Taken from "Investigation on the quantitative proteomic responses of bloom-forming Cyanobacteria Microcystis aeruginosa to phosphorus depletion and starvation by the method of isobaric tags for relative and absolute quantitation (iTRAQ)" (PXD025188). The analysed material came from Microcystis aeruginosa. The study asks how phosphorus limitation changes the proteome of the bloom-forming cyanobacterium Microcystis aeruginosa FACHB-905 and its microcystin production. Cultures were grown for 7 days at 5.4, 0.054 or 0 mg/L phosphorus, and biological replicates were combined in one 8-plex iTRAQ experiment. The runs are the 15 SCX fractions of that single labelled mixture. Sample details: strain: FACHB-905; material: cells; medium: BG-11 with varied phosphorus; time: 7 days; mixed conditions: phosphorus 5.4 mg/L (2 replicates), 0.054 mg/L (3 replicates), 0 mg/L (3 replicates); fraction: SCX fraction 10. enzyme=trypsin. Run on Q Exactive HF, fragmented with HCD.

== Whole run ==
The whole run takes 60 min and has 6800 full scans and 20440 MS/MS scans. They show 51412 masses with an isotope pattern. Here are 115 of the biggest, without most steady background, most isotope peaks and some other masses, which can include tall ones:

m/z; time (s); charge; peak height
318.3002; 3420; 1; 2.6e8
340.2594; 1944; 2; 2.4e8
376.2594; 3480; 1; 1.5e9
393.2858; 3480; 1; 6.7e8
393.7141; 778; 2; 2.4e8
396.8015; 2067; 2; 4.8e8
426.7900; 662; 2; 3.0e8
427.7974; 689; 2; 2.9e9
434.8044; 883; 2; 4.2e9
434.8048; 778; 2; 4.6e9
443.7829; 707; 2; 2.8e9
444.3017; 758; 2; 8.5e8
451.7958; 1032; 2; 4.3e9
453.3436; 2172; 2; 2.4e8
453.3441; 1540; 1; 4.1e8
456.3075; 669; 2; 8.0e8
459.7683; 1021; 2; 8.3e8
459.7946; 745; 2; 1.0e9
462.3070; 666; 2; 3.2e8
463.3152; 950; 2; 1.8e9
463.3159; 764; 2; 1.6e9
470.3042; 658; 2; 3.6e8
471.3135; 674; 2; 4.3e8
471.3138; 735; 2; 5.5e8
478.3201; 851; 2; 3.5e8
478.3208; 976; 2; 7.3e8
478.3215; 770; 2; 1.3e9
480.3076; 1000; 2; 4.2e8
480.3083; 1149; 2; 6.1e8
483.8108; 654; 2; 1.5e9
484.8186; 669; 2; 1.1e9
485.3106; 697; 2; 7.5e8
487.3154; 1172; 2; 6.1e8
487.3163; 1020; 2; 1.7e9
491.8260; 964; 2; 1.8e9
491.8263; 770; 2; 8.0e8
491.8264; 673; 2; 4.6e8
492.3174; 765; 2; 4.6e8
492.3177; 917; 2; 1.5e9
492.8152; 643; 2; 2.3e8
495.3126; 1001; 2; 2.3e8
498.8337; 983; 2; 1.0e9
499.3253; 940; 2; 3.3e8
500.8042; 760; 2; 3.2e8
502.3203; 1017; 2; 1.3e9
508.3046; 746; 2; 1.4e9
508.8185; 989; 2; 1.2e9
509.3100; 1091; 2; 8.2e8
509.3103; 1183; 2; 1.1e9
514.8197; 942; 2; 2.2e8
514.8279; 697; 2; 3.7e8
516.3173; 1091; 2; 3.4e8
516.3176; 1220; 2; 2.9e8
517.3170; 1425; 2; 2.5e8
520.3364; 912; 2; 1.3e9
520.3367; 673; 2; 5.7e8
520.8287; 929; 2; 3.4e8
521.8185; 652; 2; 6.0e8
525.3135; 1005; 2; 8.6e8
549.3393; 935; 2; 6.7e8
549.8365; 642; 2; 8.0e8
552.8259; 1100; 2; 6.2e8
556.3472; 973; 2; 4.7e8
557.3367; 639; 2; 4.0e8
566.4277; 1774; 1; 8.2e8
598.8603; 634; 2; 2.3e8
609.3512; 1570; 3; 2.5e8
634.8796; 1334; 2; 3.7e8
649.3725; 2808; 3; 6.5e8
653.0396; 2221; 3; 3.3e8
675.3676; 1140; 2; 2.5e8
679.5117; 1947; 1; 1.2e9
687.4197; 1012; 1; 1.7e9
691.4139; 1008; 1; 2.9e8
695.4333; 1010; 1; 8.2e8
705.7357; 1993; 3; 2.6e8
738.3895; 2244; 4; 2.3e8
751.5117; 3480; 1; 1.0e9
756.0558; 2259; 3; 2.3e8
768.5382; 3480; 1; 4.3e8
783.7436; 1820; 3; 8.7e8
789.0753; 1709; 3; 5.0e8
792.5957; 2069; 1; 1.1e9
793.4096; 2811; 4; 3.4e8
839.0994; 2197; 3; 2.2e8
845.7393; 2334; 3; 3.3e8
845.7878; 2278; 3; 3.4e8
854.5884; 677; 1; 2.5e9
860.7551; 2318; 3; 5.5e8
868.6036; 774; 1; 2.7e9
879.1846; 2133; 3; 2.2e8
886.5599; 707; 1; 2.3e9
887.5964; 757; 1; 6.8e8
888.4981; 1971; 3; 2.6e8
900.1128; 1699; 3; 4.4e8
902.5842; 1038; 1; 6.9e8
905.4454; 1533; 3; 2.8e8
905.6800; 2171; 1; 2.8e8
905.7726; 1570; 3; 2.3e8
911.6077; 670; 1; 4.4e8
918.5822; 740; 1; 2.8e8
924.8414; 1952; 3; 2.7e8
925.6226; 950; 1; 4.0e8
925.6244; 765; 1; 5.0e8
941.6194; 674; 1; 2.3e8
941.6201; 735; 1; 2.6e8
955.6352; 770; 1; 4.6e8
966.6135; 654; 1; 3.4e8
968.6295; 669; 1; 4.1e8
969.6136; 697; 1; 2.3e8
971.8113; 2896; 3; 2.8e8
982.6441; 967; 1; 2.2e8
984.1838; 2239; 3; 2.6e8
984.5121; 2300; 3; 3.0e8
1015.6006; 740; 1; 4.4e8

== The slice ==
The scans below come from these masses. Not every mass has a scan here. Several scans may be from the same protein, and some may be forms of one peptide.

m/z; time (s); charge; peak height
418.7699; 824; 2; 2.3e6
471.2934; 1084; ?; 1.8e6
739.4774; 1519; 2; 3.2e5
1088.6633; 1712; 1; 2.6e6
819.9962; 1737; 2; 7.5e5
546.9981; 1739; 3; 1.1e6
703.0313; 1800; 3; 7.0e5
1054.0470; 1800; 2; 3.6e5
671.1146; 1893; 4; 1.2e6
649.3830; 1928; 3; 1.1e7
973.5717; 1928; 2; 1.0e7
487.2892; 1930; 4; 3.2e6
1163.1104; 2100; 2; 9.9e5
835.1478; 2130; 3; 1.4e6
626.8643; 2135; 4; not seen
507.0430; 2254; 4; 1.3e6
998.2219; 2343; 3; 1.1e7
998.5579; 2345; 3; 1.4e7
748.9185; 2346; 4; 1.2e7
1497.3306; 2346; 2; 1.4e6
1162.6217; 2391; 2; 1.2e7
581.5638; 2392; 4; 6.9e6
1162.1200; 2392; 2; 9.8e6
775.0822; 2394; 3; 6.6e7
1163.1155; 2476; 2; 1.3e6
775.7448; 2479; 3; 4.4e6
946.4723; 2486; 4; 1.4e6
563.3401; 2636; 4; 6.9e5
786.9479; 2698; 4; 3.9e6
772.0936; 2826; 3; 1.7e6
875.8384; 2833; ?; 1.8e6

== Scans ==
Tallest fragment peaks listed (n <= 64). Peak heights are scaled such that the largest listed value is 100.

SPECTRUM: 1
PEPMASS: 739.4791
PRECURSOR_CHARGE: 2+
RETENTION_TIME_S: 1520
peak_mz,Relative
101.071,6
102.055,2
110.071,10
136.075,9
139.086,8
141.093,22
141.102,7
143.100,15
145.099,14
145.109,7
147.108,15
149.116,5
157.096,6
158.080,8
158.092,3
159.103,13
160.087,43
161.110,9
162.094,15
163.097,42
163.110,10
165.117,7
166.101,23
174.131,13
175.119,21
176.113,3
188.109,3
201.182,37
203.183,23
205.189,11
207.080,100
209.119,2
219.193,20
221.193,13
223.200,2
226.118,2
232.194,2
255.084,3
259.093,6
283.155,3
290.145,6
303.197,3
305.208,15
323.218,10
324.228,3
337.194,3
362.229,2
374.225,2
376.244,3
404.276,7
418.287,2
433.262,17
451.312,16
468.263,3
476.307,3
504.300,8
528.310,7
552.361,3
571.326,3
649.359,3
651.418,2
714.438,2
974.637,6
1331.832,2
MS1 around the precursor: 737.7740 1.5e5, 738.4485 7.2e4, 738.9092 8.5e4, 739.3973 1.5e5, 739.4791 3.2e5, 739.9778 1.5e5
Ion assignments: y1 451.312; y2 552.361; y3 651.418; y6 974.637; b1 433.262; b2 504.300; b4 714.438; a2 476.307; Imm-Q 101.071; cleaved tag 305.208
Plausible peptides:
- (+304.21)-QAPLLVTK(+304.21), 0.90
From: proton-translocating NAD(P)(+) transhydrogenase (MAE_61960, B0JKG4)

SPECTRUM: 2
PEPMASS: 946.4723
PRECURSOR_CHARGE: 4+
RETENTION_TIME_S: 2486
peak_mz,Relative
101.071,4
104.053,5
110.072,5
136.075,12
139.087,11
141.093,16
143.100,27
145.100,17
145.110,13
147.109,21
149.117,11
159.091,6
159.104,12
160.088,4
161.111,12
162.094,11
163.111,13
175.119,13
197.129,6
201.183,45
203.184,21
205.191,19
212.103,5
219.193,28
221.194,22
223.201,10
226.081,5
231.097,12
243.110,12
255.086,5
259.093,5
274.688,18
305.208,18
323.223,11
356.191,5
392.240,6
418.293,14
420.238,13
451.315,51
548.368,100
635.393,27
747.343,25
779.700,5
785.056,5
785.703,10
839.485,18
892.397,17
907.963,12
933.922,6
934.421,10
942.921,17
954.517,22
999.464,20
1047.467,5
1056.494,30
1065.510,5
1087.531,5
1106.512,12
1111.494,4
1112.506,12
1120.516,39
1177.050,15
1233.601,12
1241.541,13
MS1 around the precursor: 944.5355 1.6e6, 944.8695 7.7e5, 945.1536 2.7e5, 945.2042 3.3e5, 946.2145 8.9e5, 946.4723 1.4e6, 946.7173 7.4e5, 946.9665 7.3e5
Ion assignments: y1 451.315; y2 548.368; y2^2 274.688; y3 635.393; y5 839.485; y6 954.517; b1 392.240; b11 1241.541; b15^2 892.397; b16^2 942.921; b17^2 999.464; b18^2 1056.494; b19^2 1120.516; b20^2 1177.050; b21^2 1233.601; b16-H2O^2 933.922; b16-NH3^2 934.421; b18-H2O^2 1047.467; b19-H2O^2 1111.494; internal-TE 231.097; internal-LNQ 356.191; Imm-Q 101.071; Imm-M 104.053
Plausible peptides:
- (+304.21)-SSGSGTSGSNDEREQTLNQLLTEMDGFSPK(+304.21) picked at isotope +2, 0.90
From: ATP-dependent zinc metalloprotease FtsH (ftsH, B0JLZ6)

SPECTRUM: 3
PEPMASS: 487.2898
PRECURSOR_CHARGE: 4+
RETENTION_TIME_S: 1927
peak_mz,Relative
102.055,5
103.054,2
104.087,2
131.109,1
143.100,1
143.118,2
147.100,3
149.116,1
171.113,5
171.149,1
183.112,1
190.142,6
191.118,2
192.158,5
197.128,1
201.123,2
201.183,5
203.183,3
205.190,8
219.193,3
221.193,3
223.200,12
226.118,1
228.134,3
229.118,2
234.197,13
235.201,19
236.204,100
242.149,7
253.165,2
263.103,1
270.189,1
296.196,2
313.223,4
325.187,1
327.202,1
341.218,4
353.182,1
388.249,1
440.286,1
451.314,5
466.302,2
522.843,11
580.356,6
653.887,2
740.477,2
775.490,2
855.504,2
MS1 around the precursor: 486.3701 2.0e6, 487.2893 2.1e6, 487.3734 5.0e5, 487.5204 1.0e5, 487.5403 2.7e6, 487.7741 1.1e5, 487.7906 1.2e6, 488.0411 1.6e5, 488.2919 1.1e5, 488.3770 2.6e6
Ion assignments: y1 451.314; y4 775.490; y4^2 388.249; y5^2 466.302; y6^2 522.843; y7^2 580.356; y8^2 653.887; b2 171.113; b3 242.149; b4 341.218; b5 440.286; a2 143.118; a4 313.223; Imm-E 102.055
Plausible peptides:
- LGAVVEAFDIRPQVK(+304.21), 0.99
From: proton-translocating NAD(P)(+) transhydrogenase (MAE_61960, B0JKG4)

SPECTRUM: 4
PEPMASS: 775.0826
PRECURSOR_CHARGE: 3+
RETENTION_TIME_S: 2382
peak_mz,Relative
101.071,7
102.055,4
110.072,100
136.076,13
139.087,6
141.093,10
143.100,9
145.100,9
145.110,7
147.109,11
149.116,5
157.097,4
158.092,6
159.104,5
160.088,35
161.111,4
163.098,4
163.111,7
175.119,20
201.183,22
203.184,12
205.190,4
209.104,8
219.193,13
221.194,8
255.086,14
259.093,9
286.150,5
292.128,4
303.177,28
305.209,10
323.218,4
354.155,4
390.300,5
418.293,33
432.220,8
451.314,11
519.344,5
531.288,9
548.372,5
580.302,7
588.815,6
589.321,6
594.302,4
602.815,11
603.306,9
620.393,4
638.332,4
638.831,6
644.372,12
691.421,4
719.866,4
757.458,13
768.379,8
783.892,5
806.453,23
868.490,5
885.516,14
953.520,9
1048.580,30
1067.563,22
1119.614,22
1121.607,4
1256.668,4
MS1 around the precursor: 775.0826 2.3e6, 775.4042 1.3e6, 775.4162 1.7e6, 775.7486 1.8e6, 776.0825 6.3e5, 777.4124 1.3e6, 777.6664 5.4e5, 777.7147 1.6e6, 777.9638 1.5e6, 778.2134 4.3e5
Ion assignments: y1 175.119; y2 303.177; y3 432.220; y4 531.288; y5 644.372; y6 757.458; y7 885.516; y8 1048.580; y9 1119.614; y10 1256.668; b1 418.293; b2 519.344; b3 620.393; b4 691.421; b5 806.453; b6 953.520; b7 1067.563; b8^2 602.815; b9^2 638.332; b10^2 719.866; b11^2 783.892; y1-NH3 158.092; y2-NH3 286.150; y7-NH3 868.490; b8-NH3^2 594.302; a1 390.300; internal-HA 209.104; internal-YQ 292.128; Imm-Q 101.071; Imm-E 102.055; Imm-H 110.072; Imm-Y 136.076; cleaved tag 305.209; b9^2 M+1 638.831
Plausible peptides:
- (+304.21)-ITTADFNHAYQLLVEQR, 0.99
From: Cell division protein (ftsH, B0JPM0)

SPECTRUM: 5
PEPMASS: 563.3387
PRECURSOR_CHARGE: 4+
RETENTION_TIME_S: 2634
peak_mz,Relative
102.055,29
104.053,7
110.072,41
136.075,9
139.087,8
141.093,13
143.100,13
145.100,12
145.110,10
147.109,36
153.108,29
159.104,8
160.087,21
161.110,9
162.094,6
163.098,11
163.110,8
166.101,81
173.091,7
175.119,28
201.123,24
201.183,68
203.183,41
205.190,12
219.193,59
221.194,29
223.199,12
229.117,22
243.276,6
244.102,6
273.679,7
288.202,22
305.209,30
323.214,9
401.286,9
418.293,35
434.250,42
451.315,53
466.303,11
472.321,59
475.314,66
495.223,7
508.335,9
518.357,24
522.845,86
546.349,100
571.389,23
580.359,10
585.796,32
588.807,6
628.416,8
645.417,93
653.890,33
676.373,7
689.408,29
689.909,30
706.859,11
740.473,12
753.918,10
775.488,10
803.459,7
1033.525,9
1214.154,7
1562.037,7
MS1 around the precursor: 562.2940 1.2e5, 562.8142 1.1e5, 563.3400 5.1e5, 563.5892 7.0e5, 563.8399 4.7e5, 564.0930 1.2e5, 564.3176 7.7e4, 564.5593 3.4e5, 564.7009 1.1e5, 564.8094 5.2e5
Compared with scan 3, the neutral mass is about 304.20 Da heavier. Recurring here: scan 3's y1, y4, y5^2, y6^2, y7^2 and y8^2. Shifted by that mass: scan 3's b2 to 475.314, b3 to 546.349, b4 to 645.417.
Ion assignments: y1 451.315; y4 775.488; y5^2 466.303; y6^2 522.845; y7^2 580.359; y8^2 653.890; y9^2 689.408; y10^2 753.918; y11^2 803.459; b1 418.293; b2 475.314; b3 546.349; b4 645.417; a3 518.357; Imm-E 102.055; cleaved tag 305.209; y9^2 M+1 689.909
Plausible peptides:
- (+304.21)-LGAVVEAFDIRPQVK(+304.21), 0.99
From: proton-translocating NAD(P)(+) transhydrogenase (MAE_61960, B0JKG4)

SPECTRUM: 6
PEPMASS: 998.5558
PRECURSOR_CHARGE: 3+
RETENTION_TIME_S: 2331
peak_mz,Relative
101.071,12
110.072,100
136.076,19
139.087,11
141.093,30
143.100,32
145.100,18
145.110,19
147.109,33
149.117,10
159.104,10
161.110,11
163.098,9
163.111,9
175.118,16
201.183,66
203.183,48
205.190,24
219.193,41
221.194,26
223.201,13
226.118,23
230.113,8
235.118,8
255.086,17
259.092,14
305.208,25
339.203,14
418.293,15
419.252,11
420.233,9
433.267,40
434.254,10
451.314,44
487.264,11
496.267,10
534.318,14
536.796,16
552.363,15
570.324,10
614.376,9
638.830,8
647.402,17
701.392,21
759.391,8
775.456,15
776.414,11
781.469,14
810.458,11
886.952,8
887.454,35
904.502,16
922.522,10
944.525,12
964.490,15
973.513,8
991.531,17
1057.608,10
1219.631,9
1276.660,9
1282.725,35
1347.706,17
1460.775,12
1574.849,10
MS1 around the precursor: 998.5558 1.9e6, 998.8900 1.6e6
Ion assignments: y1 451.314; y2 552.363; y4 781.469; y5 944.525; y6 1057.608; y8 1282.725; b1 433.267; b2 534.318; b3 647.402; b4 775.456; b5 904.502; b6 991.531; b8 1219.631; b9 1276.660; b10 1347.706; b11 1460.775; y9-H2O^2 701.392; b6-H2O 973.513; internal-PQL 339.203; Imm-Q 101.071; Imm-H 110.072; Imm-Y 136.076; cleaved tag 305.208
Plausible peptides:
- (+304.21)-QTLQESVEGALLHPQLYTQTK(+304.21) picked at isotope +1, 0.99
From: Cell division protein (ftsH, B0JPM0)

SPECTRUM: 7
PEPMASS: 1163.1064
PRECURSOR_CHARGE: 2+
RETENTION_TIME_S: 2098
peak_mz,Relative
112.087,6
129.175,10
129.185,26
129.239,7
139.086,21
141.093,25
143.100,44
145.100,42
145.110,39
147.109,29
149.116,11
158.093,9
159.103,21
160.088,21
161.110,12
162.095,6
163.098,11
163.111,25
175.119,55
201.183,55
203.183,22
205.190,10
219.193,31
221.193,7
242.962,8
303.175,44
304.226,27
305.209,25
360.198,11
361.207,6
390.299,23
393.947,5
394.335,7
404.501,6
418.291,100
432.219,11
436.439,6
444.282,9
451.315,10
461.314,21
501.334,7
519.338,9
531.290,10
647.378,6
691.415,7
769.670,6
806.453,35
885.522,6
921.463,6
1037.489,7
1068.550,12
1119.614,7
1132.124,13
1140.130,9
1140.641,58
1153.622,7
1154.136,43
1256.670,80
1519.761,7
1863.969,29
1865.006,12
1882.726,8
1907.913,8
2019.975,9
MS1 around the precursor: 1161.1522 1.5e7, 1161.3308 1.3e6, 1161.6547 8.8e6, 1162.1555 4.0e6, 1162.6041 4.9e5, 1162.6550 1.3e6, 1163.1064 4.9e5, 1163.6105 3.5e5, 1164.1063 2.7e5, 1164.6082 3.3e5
Ion assignments: y1 175.119; y2 303.175; y3 432.219; y4 531.290; y7 885.522; y9 1119.614; y10 1256.670; b1 418.291; b2 519.338; b4 691.415; b5 806.453; b7 1068.550; y1-NH3 158.093; b2-H2O 501.334; a1 390.299; precursor-H2O^2 1153.622; Imm-R-NH3 112.087; cleaved tag 305.209
Plausible peptides:
- (+304.21)-ITTADFN(+0.98)HAYQLLVEQR picked at isotope +1, 0.90
From: Cell division protein (ftsH, B0JPM0)

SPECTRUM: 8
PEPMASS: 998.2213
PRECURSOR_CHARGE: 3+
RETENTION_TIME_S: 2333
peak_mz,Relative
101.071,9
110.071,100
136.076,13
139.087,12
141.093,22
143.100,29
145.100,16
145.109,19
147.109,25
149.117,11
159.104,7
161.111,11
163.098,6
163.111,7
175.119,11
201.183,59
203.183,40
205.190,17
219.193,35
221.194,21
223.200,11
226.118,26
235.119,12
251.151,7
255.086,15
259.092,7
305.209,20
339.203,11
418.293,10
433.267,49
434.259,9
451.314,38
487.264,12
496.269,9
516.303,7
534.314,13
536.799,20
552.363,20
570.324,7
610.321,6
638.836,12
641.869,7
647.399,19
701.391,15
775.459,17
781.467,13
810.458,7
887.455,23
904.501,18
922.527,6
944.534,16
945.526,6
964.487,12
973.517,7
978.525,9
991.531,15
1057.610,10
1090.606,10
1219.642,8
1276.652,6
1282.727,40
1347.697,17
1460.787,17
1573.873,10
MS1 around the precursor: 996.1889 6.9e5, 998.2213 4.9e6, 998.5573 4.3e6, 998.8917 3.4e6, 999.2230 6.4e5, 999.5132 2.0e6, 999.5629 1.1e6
Ion assignments: y1 451.314; y2 552.363; y4 781.467; y5 944.534; y6 1057.610; y8 1282.727; y8^2 641.869; b1 433.267; b2 534.314; b3 647.399; b4 775.459; b5 904.501; b6 991.531; b7 1090.606; b8 1219.642; b9 1276.652; b10 1347.697; b11 1460.787; b12 1573.873; y9-H2O^2 701.391; b2-H2O 516.303; b6-H2O 973.517; internal-PQ 226.118; internal-HP 235.119; internal-LH 251.151; internal-PQL 339.203; Imm-Q 101.071; Imm-H 110.071; Imm-Y 136.076; cleaved tag 305.209
Plausible peptides:
- (+304.21)-QTLQESVEGALLHPQLYTQTK(+304.21), 0.99
From: Cell division protein (ftsH, B0JPM0)

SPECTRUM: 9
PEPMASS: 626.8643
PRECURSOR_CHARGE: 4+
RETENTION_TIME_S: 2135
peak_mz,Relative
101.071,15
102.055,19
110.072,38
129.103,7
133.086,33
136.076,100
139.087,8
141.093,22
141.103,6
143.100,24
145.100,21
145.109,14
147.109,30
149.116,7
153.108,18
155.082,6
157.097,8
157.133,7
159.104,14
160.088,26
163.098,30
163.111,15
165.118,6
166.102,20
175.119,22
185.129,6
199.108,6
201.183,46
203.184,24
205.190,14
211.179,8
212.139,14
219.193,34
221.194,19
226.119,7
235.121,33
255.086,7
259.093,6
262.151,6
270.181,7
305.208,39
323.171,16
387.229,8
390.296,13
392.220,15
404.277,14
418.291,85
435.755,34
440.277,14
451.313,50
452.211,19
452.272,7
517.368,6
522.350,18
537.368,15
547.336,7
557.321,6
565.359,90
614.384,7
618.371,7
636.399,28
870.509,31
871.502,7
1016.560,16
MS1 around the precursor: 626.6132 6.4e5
Ion assignments: y1 451.313; y2 522.350; y3 636.399; y4^2 387.229; y5 870.509; y5^2 435.755; b1 418.291; b2 565.359; b6 1016.560; y9-NH3^2 618.371; a1 390.296; a2 537.368; internal-GV-CO 129.103; internal-GV 157.097; internal-AL-CO 157.133; internal-AL 185.129; internal-LGV 270.181; internal-PPQ 323.171; internal-PPQE 452.211; Imm-Q 101.071; Imm-E 102.055; Imm-H 110.072; Imm-Y 136.076; cleaved tag 305.208
Plausible peptides:
- (+304.21)-IFPPQEYALGVIPHNAK(+304.21) picked at isotope +2, 0.99
From: Phosphate acetyltransferase (MAE_60960, B0JK64)

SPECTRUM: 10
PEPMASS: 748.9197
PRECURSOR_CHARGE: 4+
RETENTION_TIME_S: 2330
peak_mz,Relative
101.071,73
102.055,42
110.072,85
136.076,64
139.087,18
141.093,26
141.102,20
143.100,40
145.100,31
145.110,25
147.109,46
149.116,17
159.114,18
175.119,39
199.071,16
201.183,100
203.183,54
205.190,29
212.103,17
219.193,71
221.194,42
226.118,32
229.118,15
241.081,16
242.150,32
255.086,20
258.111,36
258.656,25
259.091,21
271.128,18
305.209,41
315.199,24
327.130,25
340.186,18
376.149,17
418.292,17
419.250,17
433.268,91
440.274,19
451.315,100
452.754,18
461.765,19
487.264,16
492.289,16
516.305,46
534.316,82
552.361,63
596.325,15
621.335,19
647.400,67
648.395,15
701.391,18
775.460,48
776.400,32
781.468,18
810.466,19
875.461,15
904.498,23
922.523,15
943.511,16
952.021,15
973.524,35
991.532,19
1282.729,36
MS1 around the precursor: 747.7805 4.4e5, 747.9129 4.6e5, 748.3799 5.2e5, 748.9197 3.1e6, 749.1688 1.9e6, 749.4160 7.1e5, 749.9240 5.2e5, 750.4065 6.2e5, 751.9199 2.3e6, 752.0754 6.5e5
The same neutral mass as scan 8, at another charge and at about the same time. Recurring here: scan 8's b3, b4, b5, b6, y1, y2, y4 and y8.
Ion assignments: y1 451.315; y2 552.361; y4 781.468; y8 1282.729; y14^2 952.021; b1 433.268; b2 534.316; b3 647.400; b4 775.460; b5 904.498; b6 991.532; y9-H2O^2 701.391; y14-NH3^2 943.511; b2-H2O 516.305; b6-H2O 973.524; internal-GAL 242.150; Imm-Q 101.071; Imm-E 102.055; Imm-H 110.072; Imm-Y 136.076; cleaved tag 305.209
Plausible peptides:
- (+304.21)-QTLQESVEGALLHPQLYTQTK(+304.21), 0.99
From: Cell division protein (ftsH, B0JPM0)

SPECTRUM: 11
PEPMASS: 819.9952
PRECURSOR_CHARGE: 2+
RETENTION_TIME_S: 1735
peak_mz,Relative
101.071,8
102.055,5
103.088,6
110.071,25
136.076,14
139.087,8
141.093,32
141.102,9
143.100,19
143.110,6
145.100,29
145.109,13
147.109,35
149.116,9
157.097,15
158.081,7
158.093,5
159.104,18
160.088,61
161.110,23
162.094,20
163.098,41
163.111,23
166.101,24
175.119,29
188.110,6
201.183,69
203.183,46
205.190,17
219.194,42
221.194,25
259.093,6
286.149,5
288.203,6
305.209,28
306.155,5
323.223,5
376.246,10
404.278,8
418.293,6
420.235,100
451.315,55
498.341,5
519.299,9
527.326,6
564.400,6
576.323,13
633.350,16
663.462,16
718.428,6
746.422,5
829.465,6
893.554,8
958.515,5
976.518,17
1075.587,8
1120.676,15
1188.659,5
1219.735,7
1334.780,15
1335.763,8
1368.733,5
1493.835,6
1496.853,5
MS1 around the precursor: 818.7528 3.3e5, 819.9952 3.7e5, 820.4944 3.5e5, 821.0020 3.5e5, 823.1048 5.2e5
Ion assignments: y1 451.315; y2 564.400; y3 663.462; y5 893.554; y8 1120.676; y9 1219.735; b1 420.235; b2 519.299; b3 576.323; b4 633.350; b5 746.422; b7 976.518; b8 1075.587; b9 1188.659; b6-H2O 829.465; b7-H2O 958.515; a5 718.428; Imm-E 102.055; cleaved tag 305.209
Plausible peptides:
- (+304.21)-DVGGLTEVIK(+304.21), 0.99
From: Cell division protein (ftsH, B0JPM0)

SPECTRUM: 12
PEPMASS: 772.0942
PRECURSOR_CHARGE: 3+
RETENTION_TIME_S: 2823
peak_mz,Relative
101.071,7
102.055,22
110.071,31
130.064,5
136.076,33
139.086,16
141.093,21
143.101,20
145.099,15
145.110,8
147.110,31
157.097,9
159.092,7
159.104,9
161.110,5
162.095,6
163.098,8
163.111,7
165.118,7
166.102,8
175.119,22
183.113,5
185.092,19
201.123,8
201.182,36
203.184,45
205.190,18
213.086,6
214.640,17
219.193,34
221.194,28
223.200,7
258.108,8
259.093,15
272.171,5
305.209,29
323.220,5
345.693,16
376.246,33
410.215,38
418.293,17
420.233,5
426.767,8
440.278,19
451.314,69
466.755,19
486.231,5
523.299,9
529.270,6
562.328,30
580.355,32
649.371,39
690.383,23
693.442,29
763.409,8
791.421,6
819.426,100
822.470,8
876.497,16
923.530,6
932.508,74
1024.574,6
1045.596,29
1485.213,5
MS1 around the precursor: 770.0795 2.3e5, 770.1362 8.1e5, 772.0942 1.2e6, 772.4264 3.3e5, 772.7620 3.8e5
Ion assignments: y1 451.314; y2 580.355; y3 693.442; y5 923.530; y6 1024.574; b1 376.246; b2 562.328; b3 690.383; b4 819.426; b5 932.508; b6 1045.596; Imm-Q 101.071; Imm-E 102.055; Imm-W 159.092; cleaved tag 305.209
Plausible peptides:
- (+304.21)-AWQELISSATTELEK(+304.21), 0.99
From: Uncharacterized protein (MAE_51710, B0JXA6)

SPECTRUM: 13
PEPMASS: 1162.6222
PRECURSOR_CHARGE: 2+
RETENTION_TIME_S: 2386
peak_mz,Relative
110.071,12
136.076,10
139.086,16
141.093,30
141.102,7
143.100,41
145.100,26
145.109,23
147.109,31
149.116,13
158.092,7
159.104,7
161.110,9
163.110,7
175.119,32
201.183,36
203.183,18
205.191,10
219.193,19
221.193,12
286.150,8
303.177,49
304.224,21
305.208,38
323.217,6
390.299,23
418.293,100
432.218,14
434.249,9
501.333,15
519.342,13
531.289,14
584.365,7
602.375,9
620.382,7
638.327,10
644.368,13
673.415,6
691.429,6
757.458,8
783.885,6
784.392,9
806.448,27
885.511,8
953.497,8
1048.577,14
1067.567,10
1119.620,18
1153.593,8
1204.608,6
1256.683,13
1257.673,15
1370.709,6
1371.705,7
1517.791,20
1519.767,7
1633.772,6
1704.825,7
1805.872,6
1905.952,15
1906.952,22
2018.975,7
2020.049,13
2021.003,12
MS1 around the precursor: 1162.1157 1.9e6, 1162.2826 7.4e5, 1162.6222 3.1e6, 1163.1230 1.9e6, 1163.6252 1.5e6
Ion assignments: y1 175.119; y2 303.177; y3 432.218; y4 531.289; y5 644.368; y6 757.458; y7 885.511; y8 1048.577; y9 1119.620; y10 1256.683; y11 1370.709; y12 1517.791; y16 1905.952; b1 418.293; b2 519.342; b3 620.382; b4 691.429; b5 806.448; b7 1067.567; b8 1204.608; b9^2 638.327; b11^2 783.885; y1-NH3 158.092; y2-NH3 286.150; b2-H2O 501.333; b3-H2O 602.375; b4-H2O 673.415; b9-H2O 1257.673; a1 390.299; precursor-NH3^2 1153.593; Imm-H 110.071; Imm-Y 136.076; b11^2 M+1 784.392; y11 M+1 1371.705; y16 M+1 1906.952
Plausible peptides:
- (+304.21)-ITTADFNHAYQLLVEQR picked at isotope +1, 0.99
From: Cell division protein (ftsH, B0JPM0)

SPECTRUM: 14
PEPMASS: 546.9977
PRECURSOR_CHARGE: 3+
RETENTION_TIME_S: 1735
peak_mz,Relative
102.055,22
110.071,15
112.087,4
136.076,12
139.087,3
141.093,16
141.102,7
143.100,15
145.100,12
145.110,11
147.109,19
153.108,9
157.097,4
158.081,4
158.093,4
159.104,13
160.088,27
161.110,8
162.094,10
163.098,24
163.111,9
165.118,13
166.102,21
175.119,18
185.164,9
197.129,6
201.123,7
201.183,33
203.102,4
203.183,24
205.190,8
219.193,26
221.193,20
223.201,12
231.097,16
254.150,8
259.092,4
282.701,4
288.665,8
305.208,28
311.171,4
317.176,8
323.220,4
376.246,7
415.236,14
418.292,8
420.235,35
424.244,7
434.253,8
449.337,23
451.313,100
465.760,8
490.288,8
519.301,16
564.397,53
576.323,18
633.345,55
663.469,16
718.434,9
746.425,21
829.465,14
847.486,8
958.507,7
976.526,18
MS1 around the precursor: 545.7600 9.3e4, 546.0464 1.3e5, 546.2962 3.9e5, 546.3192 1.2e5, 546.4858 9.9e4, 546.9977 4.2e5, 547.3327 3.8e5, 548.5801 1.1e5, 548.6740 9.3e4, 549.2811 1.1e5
Same neutral mass as scan 11, at another charge and at about the same time. Shared peaks include that scan's b2, b3, b4, b5, b7, y1, y2 and y3.
Ion assignments: y1 451.313; y2 564.397; y2^2 282.701; y3 663.469; b1 420.235; b2 519.301; b3 576.323; b4 633.345; b5 746.425; b7 976.526; b6-H2O 829.465; b7-H2O 958.507; a5 718.434; Imm-E 102.055; cleaved tag 305.208
Plausible peptides:
- (+304.21)-DVGGLTEVIK(+304.21), 0.99
From: Cell division protein (ftsH, B0JPM0)

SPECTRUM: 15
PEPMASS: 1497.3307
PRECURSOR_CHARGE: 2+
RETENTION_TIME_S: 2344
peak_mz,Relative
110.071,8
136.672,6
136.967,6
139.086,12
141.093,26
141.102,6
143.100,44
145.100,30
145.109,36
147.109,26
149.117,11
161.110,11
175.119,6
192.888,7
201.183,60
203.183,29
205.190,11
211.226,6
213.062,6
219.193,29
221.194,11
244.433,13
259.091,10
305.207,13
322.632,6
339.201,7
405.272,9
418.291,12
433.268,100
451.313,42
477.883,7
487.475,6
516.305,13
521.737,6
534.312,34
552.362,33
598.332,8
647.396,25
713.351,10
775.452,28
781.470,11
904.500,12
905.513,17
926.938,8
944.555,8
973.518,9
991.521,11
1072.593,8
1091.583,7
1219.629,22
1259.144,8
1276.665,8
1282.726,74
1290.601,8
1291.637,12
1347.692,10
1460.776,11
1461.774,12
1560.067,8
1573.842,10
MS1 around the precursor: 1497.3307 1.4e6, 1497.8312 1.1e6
Ion assignments: y1 451.313; y2 552.362; y4 781.470; y8 1282.726; b1 433.268; b2 534.312; b3 647.396; b4 775.452; b5 904.500; b6 991.521; b8 1219.629; b9 1276.665; b10 1347.692; b11 1460.776; b12 1573.842; b2-H2O 516.305; b6-H2O 973.518; b7-H2O 1072.593; a1 405.272; internal-PQL 339.201; Imm-H 110.071; cleaved tag 305.207; b11 M+1 1461.774
Plausible peptides:
- (+304.21)-QTLQESVEGALLHPQLYTQTK(+304.21) picked at isotope +1, 0.99
From: Cell division protein (ftsH, B0JPM0)

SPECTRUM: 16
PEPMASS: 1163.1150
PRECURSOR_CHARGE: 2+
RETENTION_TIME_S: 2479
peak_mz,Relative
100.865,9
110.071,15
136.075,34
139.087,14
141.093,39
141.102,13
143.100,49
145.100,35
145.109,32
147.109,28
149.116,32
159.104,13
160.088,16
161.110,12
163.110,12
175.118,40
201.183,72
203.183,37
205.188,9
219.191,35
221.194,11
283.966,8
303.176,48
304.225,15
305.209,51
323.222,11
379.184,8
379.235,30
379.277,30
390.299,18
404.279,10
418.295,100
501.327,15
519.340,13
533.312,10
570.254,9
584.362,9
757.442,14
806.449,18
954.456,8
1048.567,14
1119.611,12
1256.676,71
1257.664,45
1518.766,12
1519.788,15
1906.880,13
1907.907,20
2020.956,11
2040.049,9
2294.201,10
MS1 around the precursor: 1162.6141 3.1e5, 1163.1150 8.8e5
Ion assignments: y1 175.118; y2 303.176; y6 757.442; y8 1048.567; y9 1119.611; y10 1256.676; y12 1518.766; b1 418.295; b2 519.340; b5 806.449; b2-H2O 501.327; a1 390.299; Imm-H 110.071; Imm-Y 136.075; cleaved tag 305.209
Plausible peptides:
- (+304.21)-ITTADFN(+0.98)HAYQLLVEQR picked at isotope +1, 0.90
From: Cell division protein (ftsH, B0JPM0)

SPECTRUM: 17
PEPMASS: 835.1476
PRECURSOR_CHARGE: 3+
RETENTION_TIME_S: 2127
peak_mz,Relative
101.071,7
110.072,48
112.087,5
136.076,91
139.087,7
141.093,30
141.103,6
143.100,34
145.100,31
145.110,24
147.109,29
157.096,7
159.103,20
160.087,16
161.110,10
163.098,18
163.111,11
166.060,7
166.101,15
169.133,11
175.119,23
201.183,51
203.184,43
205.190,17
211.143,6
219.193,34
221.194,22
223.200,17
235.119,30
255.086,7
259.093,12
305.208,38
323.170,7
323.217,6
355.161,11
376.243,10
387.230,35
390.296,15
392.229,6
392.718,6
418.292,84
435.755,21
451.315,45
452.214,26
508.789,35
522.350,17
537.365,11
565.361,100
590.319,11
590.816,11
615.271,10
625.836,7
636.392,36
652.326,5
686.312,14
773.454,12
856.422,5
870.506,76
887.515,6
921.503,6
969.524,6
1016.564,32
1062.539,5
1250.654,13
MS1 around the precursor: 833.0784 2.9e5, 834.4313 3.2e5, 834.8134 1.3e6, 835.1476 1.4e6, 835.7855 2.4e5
Ion assignments: y1 451.315; y2 522.350; y3 636.392; y4 773.454; y4^2 387.230; y5 870.506; y5^2 435.755; y15^2 969.524; b1 418.292; b2 565.361; b5 887.515; b6 1016.564; b8 1250.654; a1 390.296; a2 537.365; internal-GV 157.096; internal-IP 211.143; internal-PH 235.119; internal-PPQ 323.170; internal-PQE 355.161; internal-PPQEY 615.271; internal-PPQEYA 686.312; Imm-Q 101.071; Imm-H 110.072; Imm-Y 136.076; cleaved tag 305.208
Plausible peptides:
- (+304.21)-IFPPQEYALGVIPHNAK(+304.21) picked at isotope +1, 0.99
From: Phosphate acetyltransferase (MAE_60960, B0JK64)

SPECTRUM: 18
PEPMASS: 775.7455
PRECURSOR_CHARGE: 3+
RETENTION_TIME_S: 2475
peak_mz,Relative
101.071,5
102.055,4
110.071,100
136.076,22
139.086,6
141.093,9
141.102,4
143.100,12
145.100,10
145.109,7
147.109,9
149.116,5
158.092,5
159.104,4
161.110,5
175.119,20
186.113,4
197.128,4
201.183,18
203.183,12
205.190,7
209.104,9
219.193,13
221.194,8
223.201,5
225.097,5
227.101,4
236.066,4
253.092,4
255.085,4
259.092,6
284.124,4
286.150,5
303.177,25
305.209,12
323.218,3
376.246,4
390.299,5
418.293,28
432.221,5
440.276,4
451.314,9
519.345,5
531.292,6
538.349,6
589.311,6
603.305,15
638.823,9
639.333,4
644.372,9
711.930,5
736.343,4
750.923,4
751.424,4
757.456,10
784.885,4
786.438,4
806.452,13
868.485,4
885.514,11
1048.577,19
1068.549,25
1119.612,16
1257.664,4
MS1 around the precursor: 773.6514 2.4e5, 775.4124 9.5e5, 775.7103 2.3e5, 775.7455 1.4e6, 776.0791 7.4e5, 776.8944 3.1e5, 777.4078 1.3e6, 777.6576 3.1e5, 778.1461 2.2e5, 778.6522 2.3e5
Ion assignments: y1 175.119; y2 303.177; y3 432.221; y4 531.292; y5 644.372; y6 757.456; y7 885.514; y8 1048.577; y9 1119.612; b1 418.293; b2 519.345; b5 806.452; b7 1068.549; b8^2 603.305; b9^2 638.823; y1-NH3 158.092; y2-NH3 286.150; y7-NH3 868.485; a1 390.299; internal-HA 209.104; internal-N(+0.98)H-CO 225.097; internal-N(+0.98)H 253.092; Imm-Q 101.071; Imm-E 102.055; Imm-H 110.071; Imm-Y 136.076
Plausible peptides:
- (+304.21)-ITTADFN(+0.98)HAYQLLVEQR picked at isotope +1, 0.90
From: Cell division protein (ftsH, B0JPM0)

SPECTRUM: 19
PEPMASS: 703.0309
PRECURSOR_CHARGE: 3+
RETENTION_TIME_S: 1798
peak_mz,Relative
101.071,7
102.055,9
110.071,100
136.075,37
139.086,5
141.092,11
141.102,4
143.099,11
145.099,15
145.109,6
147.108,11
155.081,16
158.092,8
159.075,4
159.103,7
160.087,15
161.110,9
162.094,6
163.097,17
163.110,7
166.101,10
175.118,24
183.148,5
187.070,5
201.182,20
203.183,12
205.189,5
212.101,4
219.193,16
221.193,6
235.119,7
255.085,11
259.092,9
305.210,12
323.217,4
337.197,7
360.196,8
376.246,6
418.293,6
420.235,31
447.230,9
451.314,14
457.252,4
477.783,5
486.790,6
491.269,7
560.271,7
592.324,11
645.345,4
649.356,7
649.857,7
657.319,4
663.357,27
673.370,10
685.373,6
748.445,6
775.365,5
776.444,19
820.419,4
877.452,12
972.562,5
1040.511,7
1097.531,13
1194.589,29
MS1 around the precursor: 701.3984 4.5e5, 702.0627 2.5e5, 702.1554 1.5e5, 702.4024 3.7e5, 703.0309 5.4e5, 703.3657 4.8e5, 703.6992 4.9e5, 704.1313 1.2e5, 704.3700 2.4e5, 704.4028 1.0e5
Ion assignments: y1 175.118; y3 360.196; y5 560.271; y6 673.370; y7 820.419; y8 877.452; y9 1040.511; y10 1097.531; y11 1194.589; b1 420.235; b2 491.269; b3 592.324; b4 663.357; b5 776.444; b6^2 457.252; y1-NH3 158.092; y12-H2O^2 657.319; b4-H2O 645.345; a5 748.445; internal-PG 155.081; internal-HP 235.119; Imm-E 102.055; Imm-H 110.071; Imm-Y 136.075; cleaved tag 305.210
Plausible peptides:
- (+304.21)-N(+0.98)ATAIHPGYGFLAENAR, 0.99
From: Biotin carboxylase (accC, B0JVF9)

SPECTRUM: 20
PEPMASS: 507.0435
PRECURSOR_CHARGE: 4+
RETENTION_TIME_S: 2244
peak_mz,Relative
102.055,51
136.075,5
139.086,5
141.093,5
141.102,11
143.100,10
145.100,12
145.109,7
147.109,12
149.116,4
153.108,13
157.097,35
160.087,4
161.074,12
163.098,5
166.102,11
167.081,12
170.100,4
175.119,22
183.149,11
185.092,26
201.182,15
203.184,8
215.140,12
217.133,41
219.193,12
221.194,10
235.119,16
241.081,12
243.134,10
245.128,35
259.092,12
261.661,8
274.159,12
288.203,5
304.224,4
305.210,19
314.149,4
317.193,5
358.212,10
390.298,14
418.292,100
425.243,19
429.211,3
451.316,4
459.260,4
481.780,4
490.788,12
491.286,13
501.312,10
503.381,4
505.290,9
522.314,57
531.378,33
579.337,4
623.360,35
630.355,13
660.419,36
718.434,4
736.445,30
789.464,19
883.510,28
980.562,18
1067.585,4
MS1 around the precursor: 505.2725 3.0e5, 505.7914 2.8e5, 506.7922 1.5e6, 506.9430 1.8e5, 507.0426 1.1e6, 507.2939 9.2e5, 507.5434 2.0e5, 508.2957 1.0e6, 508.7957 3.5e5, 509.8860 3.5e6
Ion assignments: y1 175.119; y2 288.203; y4 522.314; y4^2 261.661; y5 623.360; y6 736.445; y7 883.510; y8 980.562; y8^2 490.788; y9 1067.585; b1 418.292; b2 531.378; b3 660.419; b4 789.464; y4-NH3 505.290; y6-H2O 718.434; y8-H2O^2 481.780; a1 390.298; a2 503.381; internal-PS-CO 157.097; internal-PS-H2O 167.081; internal-PS 185.092; internal-LT 215.140; internal-PF-CO 217.133; internal-PH 235.119; internal-EE-H2O 241.081; internal-LE 243.134; internal-PF 245.128; internal-EE 259.092; internal-PFL 358.212; internal-PSPF 429.211; internal-PFLT 459.260; Imm-E 102.055; cleaved tag 305.210; y8^2 M+1 491.286
Plausible peptides:
- (+304.21)-LLEEAPSPFLTPHLR picked at isotope +1, 0.99
From: Biotin carboxylase (accC, B0JVF9)

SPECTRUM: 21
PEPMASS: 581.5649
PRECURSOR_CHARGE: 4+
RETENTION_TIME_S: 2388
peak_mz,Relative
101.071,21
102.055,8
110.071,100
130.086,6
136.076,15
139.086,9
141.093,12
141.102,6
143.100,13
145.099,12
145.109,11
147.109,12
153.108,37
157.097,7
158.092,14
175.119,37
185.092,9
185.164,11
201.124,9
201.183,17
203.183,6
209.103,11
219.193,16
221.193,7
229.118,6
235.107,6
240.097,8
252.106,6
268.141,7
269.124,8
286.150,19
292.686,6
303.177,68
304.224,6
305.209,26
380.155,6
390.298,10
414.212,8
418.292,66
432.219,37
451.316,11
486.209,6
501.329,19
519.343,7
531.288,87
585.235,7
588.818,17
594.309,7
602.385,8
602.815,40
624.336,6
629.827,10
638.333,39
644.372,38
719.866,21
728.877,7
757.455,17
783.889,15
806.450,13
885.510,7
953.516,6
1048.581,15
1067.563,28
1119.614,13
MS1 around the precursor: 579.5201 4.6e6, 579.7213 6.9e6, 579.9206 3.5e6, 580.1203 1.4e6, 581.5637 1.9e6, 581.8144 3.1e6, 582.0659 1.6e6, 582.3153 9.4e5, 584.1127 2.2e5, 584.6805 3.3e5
The same neutral mass as scan 4, at another charge and at about the same time. Shared peaks include scan 4's y2, y3, y4, y5, y6, y7, y8 and y9.
Ion assignments: y1 175.119; y2 303.177; y3 432.219; y4 531.288; y5 644.372; y6 757.455; y7 885.510; y8 1048.581; y9 1119.614; b1 418.292; b2 519.343; b5 806.450; b6 953.516; b7 1067.563; b8^2 602.815; b9^2 638.333; b10^2 719.866; b11^2 783.889; y1-NH3 158.092; y2-NH3 286.150; y3-H2O 414.212; b2-H2O 501.329; b3-H2O 602.385; a1 390.298; internal-VE-CO 201.124; internal-HA 209.103; internal-VE 229.118; internal-AY 235.107; internal-NH 252.106; internal-NHAY 486.209; Imm-Q 101.071; Imm-E 102.055; Imm-H 110.071; Imm-Y 136.076
Plausible peptides:
- (+304.21)-ITTADFNHAYQLLVEQR, 0.99
From: Cell division protein (ftsH, B0JPM0)

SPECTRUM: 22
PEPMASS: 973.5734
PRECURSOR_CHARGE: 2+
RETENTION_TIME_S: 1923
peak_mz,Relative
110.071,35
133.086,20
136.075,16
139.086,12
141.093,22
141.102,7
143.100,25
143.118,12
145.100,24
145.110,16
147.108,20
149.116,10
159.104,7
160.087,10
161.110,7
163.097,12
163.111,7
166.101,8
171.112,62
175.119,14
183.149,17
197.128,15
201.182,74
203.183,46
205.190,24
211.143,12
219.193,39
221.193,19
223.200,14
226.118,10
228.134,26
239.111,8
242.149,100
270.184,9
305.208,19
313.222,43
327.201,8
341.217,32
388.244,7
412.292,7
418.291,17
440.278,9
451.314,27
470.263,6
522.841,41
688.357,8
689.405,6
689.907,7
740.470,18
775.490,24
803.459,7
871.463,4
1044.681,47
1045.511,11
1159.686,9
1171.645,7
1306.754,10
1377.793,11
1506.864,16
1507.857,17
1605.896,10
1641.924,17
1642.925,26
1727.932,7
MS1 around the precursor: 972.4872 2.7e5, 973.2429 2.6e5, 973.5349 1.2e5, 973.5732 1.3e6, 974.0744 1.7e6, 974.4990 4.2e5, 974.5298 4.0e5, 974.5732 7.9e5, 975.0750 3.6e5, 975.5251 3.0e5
Same neutral mass as scan 3, at another charge and at about the same time. Recurring here: scan 3's b2, b3, b4, b5, y1 and y4.
Ion assignments: y1 451.314; y4 775.490; y6 1044.681; y7 1159.686; y8 1306.754; y9 1377.793; y9^2 689.405; y10 1506.864; y11 1605.896; y11^2 803.459; b2 171.112; b3 242.149; b4 341.217; b5 440.278; b11 1171.645; a2 143.118; a4 313.222; internal-GAV 228.134; internal-GAVV 327.201; cleaved tag 305.208; y9^2 M+1 689.907; y10 M+1 1507.857
Plausible peptides:
- LGAVVEAFDIRPQVK(+304.21), 0.99
From: proton-translocating NAD(P)(+) transhydrogenase (MAE_61960, B0JKG4)

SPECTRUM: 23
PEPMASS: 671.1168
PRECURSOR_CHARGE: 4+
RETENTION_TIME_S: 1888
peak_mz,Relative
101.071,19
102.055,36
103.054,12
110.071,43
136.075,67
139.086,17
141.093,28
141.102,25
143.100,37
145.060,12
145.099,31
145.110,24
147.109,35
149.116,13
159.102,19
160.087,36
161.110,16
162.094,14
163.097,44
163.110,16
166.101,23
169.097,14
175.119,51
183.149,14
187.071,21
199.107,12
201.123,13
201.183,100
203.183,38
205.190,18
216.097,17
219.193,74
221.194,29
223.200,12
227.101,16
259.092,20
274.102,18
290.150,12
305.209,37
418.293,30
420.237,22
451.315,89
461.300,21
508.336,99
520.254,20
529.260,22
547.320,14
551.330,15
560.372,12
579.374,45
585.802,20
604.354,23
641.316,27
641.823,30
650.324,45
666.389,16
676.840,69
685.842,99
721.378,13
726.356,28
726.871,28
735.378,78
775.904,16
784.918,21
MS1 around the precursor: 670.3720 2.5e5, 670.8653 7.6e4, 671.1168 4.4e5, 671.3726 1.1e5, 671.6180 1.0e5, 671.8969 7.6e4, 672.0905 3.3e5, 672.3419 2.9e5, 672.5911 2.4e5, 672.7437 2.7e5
Ion assignments: y1 451.315; y2 508.336; y3 579.374; b1 420.237; b8^2 529.260; b9^2 585.802; b10^2 650.324; b11^2 685.842; b12^2 735.378; b13^2 784.918; b8-H2O^2 520.254; b10-H2O^2 641.316; b11-H2O^2 676.840; b13-H2O^2 775.904; internal-TGG 216.097; internal-SGE 274.102; Imm-E 102.055; Imm-H 110.071; cleaved tag 305.209; b10-H2O^2 M+1 641.823
Plausible peptides:
- (+304.21)-DLTGGGDHLEAVVISGEFAGK(+304.21) picked at isotope +1, 0.90
From: BolA-like protein (MAE_46690, B0JUP3)

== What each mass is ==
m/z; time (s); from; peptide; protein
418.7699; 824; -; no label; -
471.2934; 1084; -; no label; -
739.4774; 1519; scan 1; (+304.21)-QAPLLVTK(+304.21); proton-translocating NAD(P)(+) transhydrogenase (B0JKG4)
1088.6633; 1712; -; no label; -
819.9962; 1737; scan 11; (+304.21)-DVGGLTEVIK(+304.21); ftsH
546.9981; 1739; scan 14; (+304.21)-DVGGLTEVIK(+304.21); ftsH
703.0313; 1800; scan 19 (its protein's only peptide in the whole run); (+304.21)-N(+0.98)ATAIHPGYGFLAENAR; accC (rests on one peptide)
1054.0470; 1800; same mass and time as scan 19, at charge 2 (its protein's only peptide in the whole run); (+304.21)-N(+0.98)ATAIHPGYGFLAENAR; accC (rests on one peptide)
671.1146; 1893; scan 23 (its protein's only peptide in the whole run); (+304.21)-DLTGGGDHLEAVVISGEFAGK(+304.21) picked at isotope +1; BolA-like protein (B0JUP3) (rests on one peptide)
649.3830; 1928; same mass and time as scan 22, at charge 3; LGAVVEAFDIRPQVK(+304.21); proton-translocating NAD(P)(+) transhydrogenase (B0JKG4)
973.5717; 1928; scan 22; LGAVVEAFDIRPQVK(+304.21); proton-translocating NAD(P)(+) transhydrogenase (B0JKG4)
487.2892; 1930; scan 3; LGAVVEAFDIRPQVK(+304.21); proton-translocating NAD(P)(+) transhydrogenase (B0JKG4)
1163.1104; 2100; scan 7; (+304.21)-ITTADFN(+0.98)HAYQLLVEQR picked at isotope +1; ftsH
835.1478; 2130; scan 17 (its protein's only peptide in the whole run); (+304.21)-IFPPQEYALGVIPHNAK(+304.21) picked at isotope +1; Phosphate acetyltransferase (B0JK64) (rests on one peptide)
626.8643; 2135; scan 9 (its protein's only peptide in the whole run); (+304.21)-IFPPQEYALGVIPHNAK(+304.21) picked at isotope +2; Phosphate acetyltransferase (B0JK64) (rests on one peptide)
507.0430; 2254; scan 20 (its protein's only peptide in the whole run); (+304.21)-LLEEAPSPFLTPHLR picked at isotope +1; accC (rests on one peptide)
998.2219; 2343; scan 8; (+304.21)-QTLQESVEGALLHPQLYTQTK(+304.21); ftsH
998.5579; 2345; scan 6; (+304.21)-QTLQESVEGALLHPQLYTQTK(+304.21) picked at isotope +1; ftsH
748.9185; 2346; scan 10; (+304.21)-QTLQESVEGALLHPQLYTQTK(+304.21); ftsH
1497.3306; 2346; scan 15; (+304.21)-QTLQESVEGALLHPQLYTQTK(+304.21) picked at isotope +1; ftsH
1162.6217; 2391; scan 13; (+304.21)-ITTADFNHAYQLLVEQR picked at isotope +1; ftsH
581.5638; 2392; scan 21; (+304.21)-ITTADFNHAYQLLVEQR; ftsH
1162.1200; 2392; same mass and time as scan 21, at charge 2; (+304.21)-ITTADFNHAYQLLVEQR; ftsH
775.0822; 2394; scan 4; (+304.21)-ITTADFNHAYQLLVEQR; ftsH
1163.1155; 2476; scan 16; (+304.21)-ITTADFN(+0.98)HAYQLLVEQR picked at isotope +1; ftsH
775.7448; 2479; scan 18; (+304.21)-ITTADFN(+0.98)HAYQLLVEQR picked at isotope +1; ftsH
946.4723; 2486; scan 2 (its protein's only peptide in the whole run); (+304.21)-SSGSGTSGSNDEREQTLNQLLTEMDGFSPK(+304.21) picked at isotope +2; ftsH (rests on one peptide)
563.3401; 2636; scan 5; (+304.21)-LGAVVEAFDIRPQVK(+304.21); proton-translocating NAD(P)(+) transhydrogenase (B0JKG4)
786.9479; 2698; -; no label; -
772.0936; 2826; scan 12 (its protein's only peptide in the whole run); (+304.21)-AWQELISSATTELEK(+304.21); Uncharacterized protein (B0JXA6) (rests on one peptide)
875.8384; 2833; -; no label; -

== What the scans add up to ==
- Scans 1, 3, 5 and 22: 2 peptides of proton-translocating NAD(P)(+) transhydrogenase (MAE_61960, B0JKG4). These scans cover residues 189-203 and 264-271 of its 382 residues.
- Scans 4, 6, 7, 8, 10, 11, 13, 14, 15, 16, 18 and 21: 3 peptides of Cell division protein (ftsH, B0JPM0). These scans cover residues 95-104, 370-390 and 596-612 of its 614 residues.
- Scans 19 and 20: 2 peptides of Biotin carboxylase (accC, B0JVF9). These scans cover residues 75-91 and 239-253 of its 448 residues.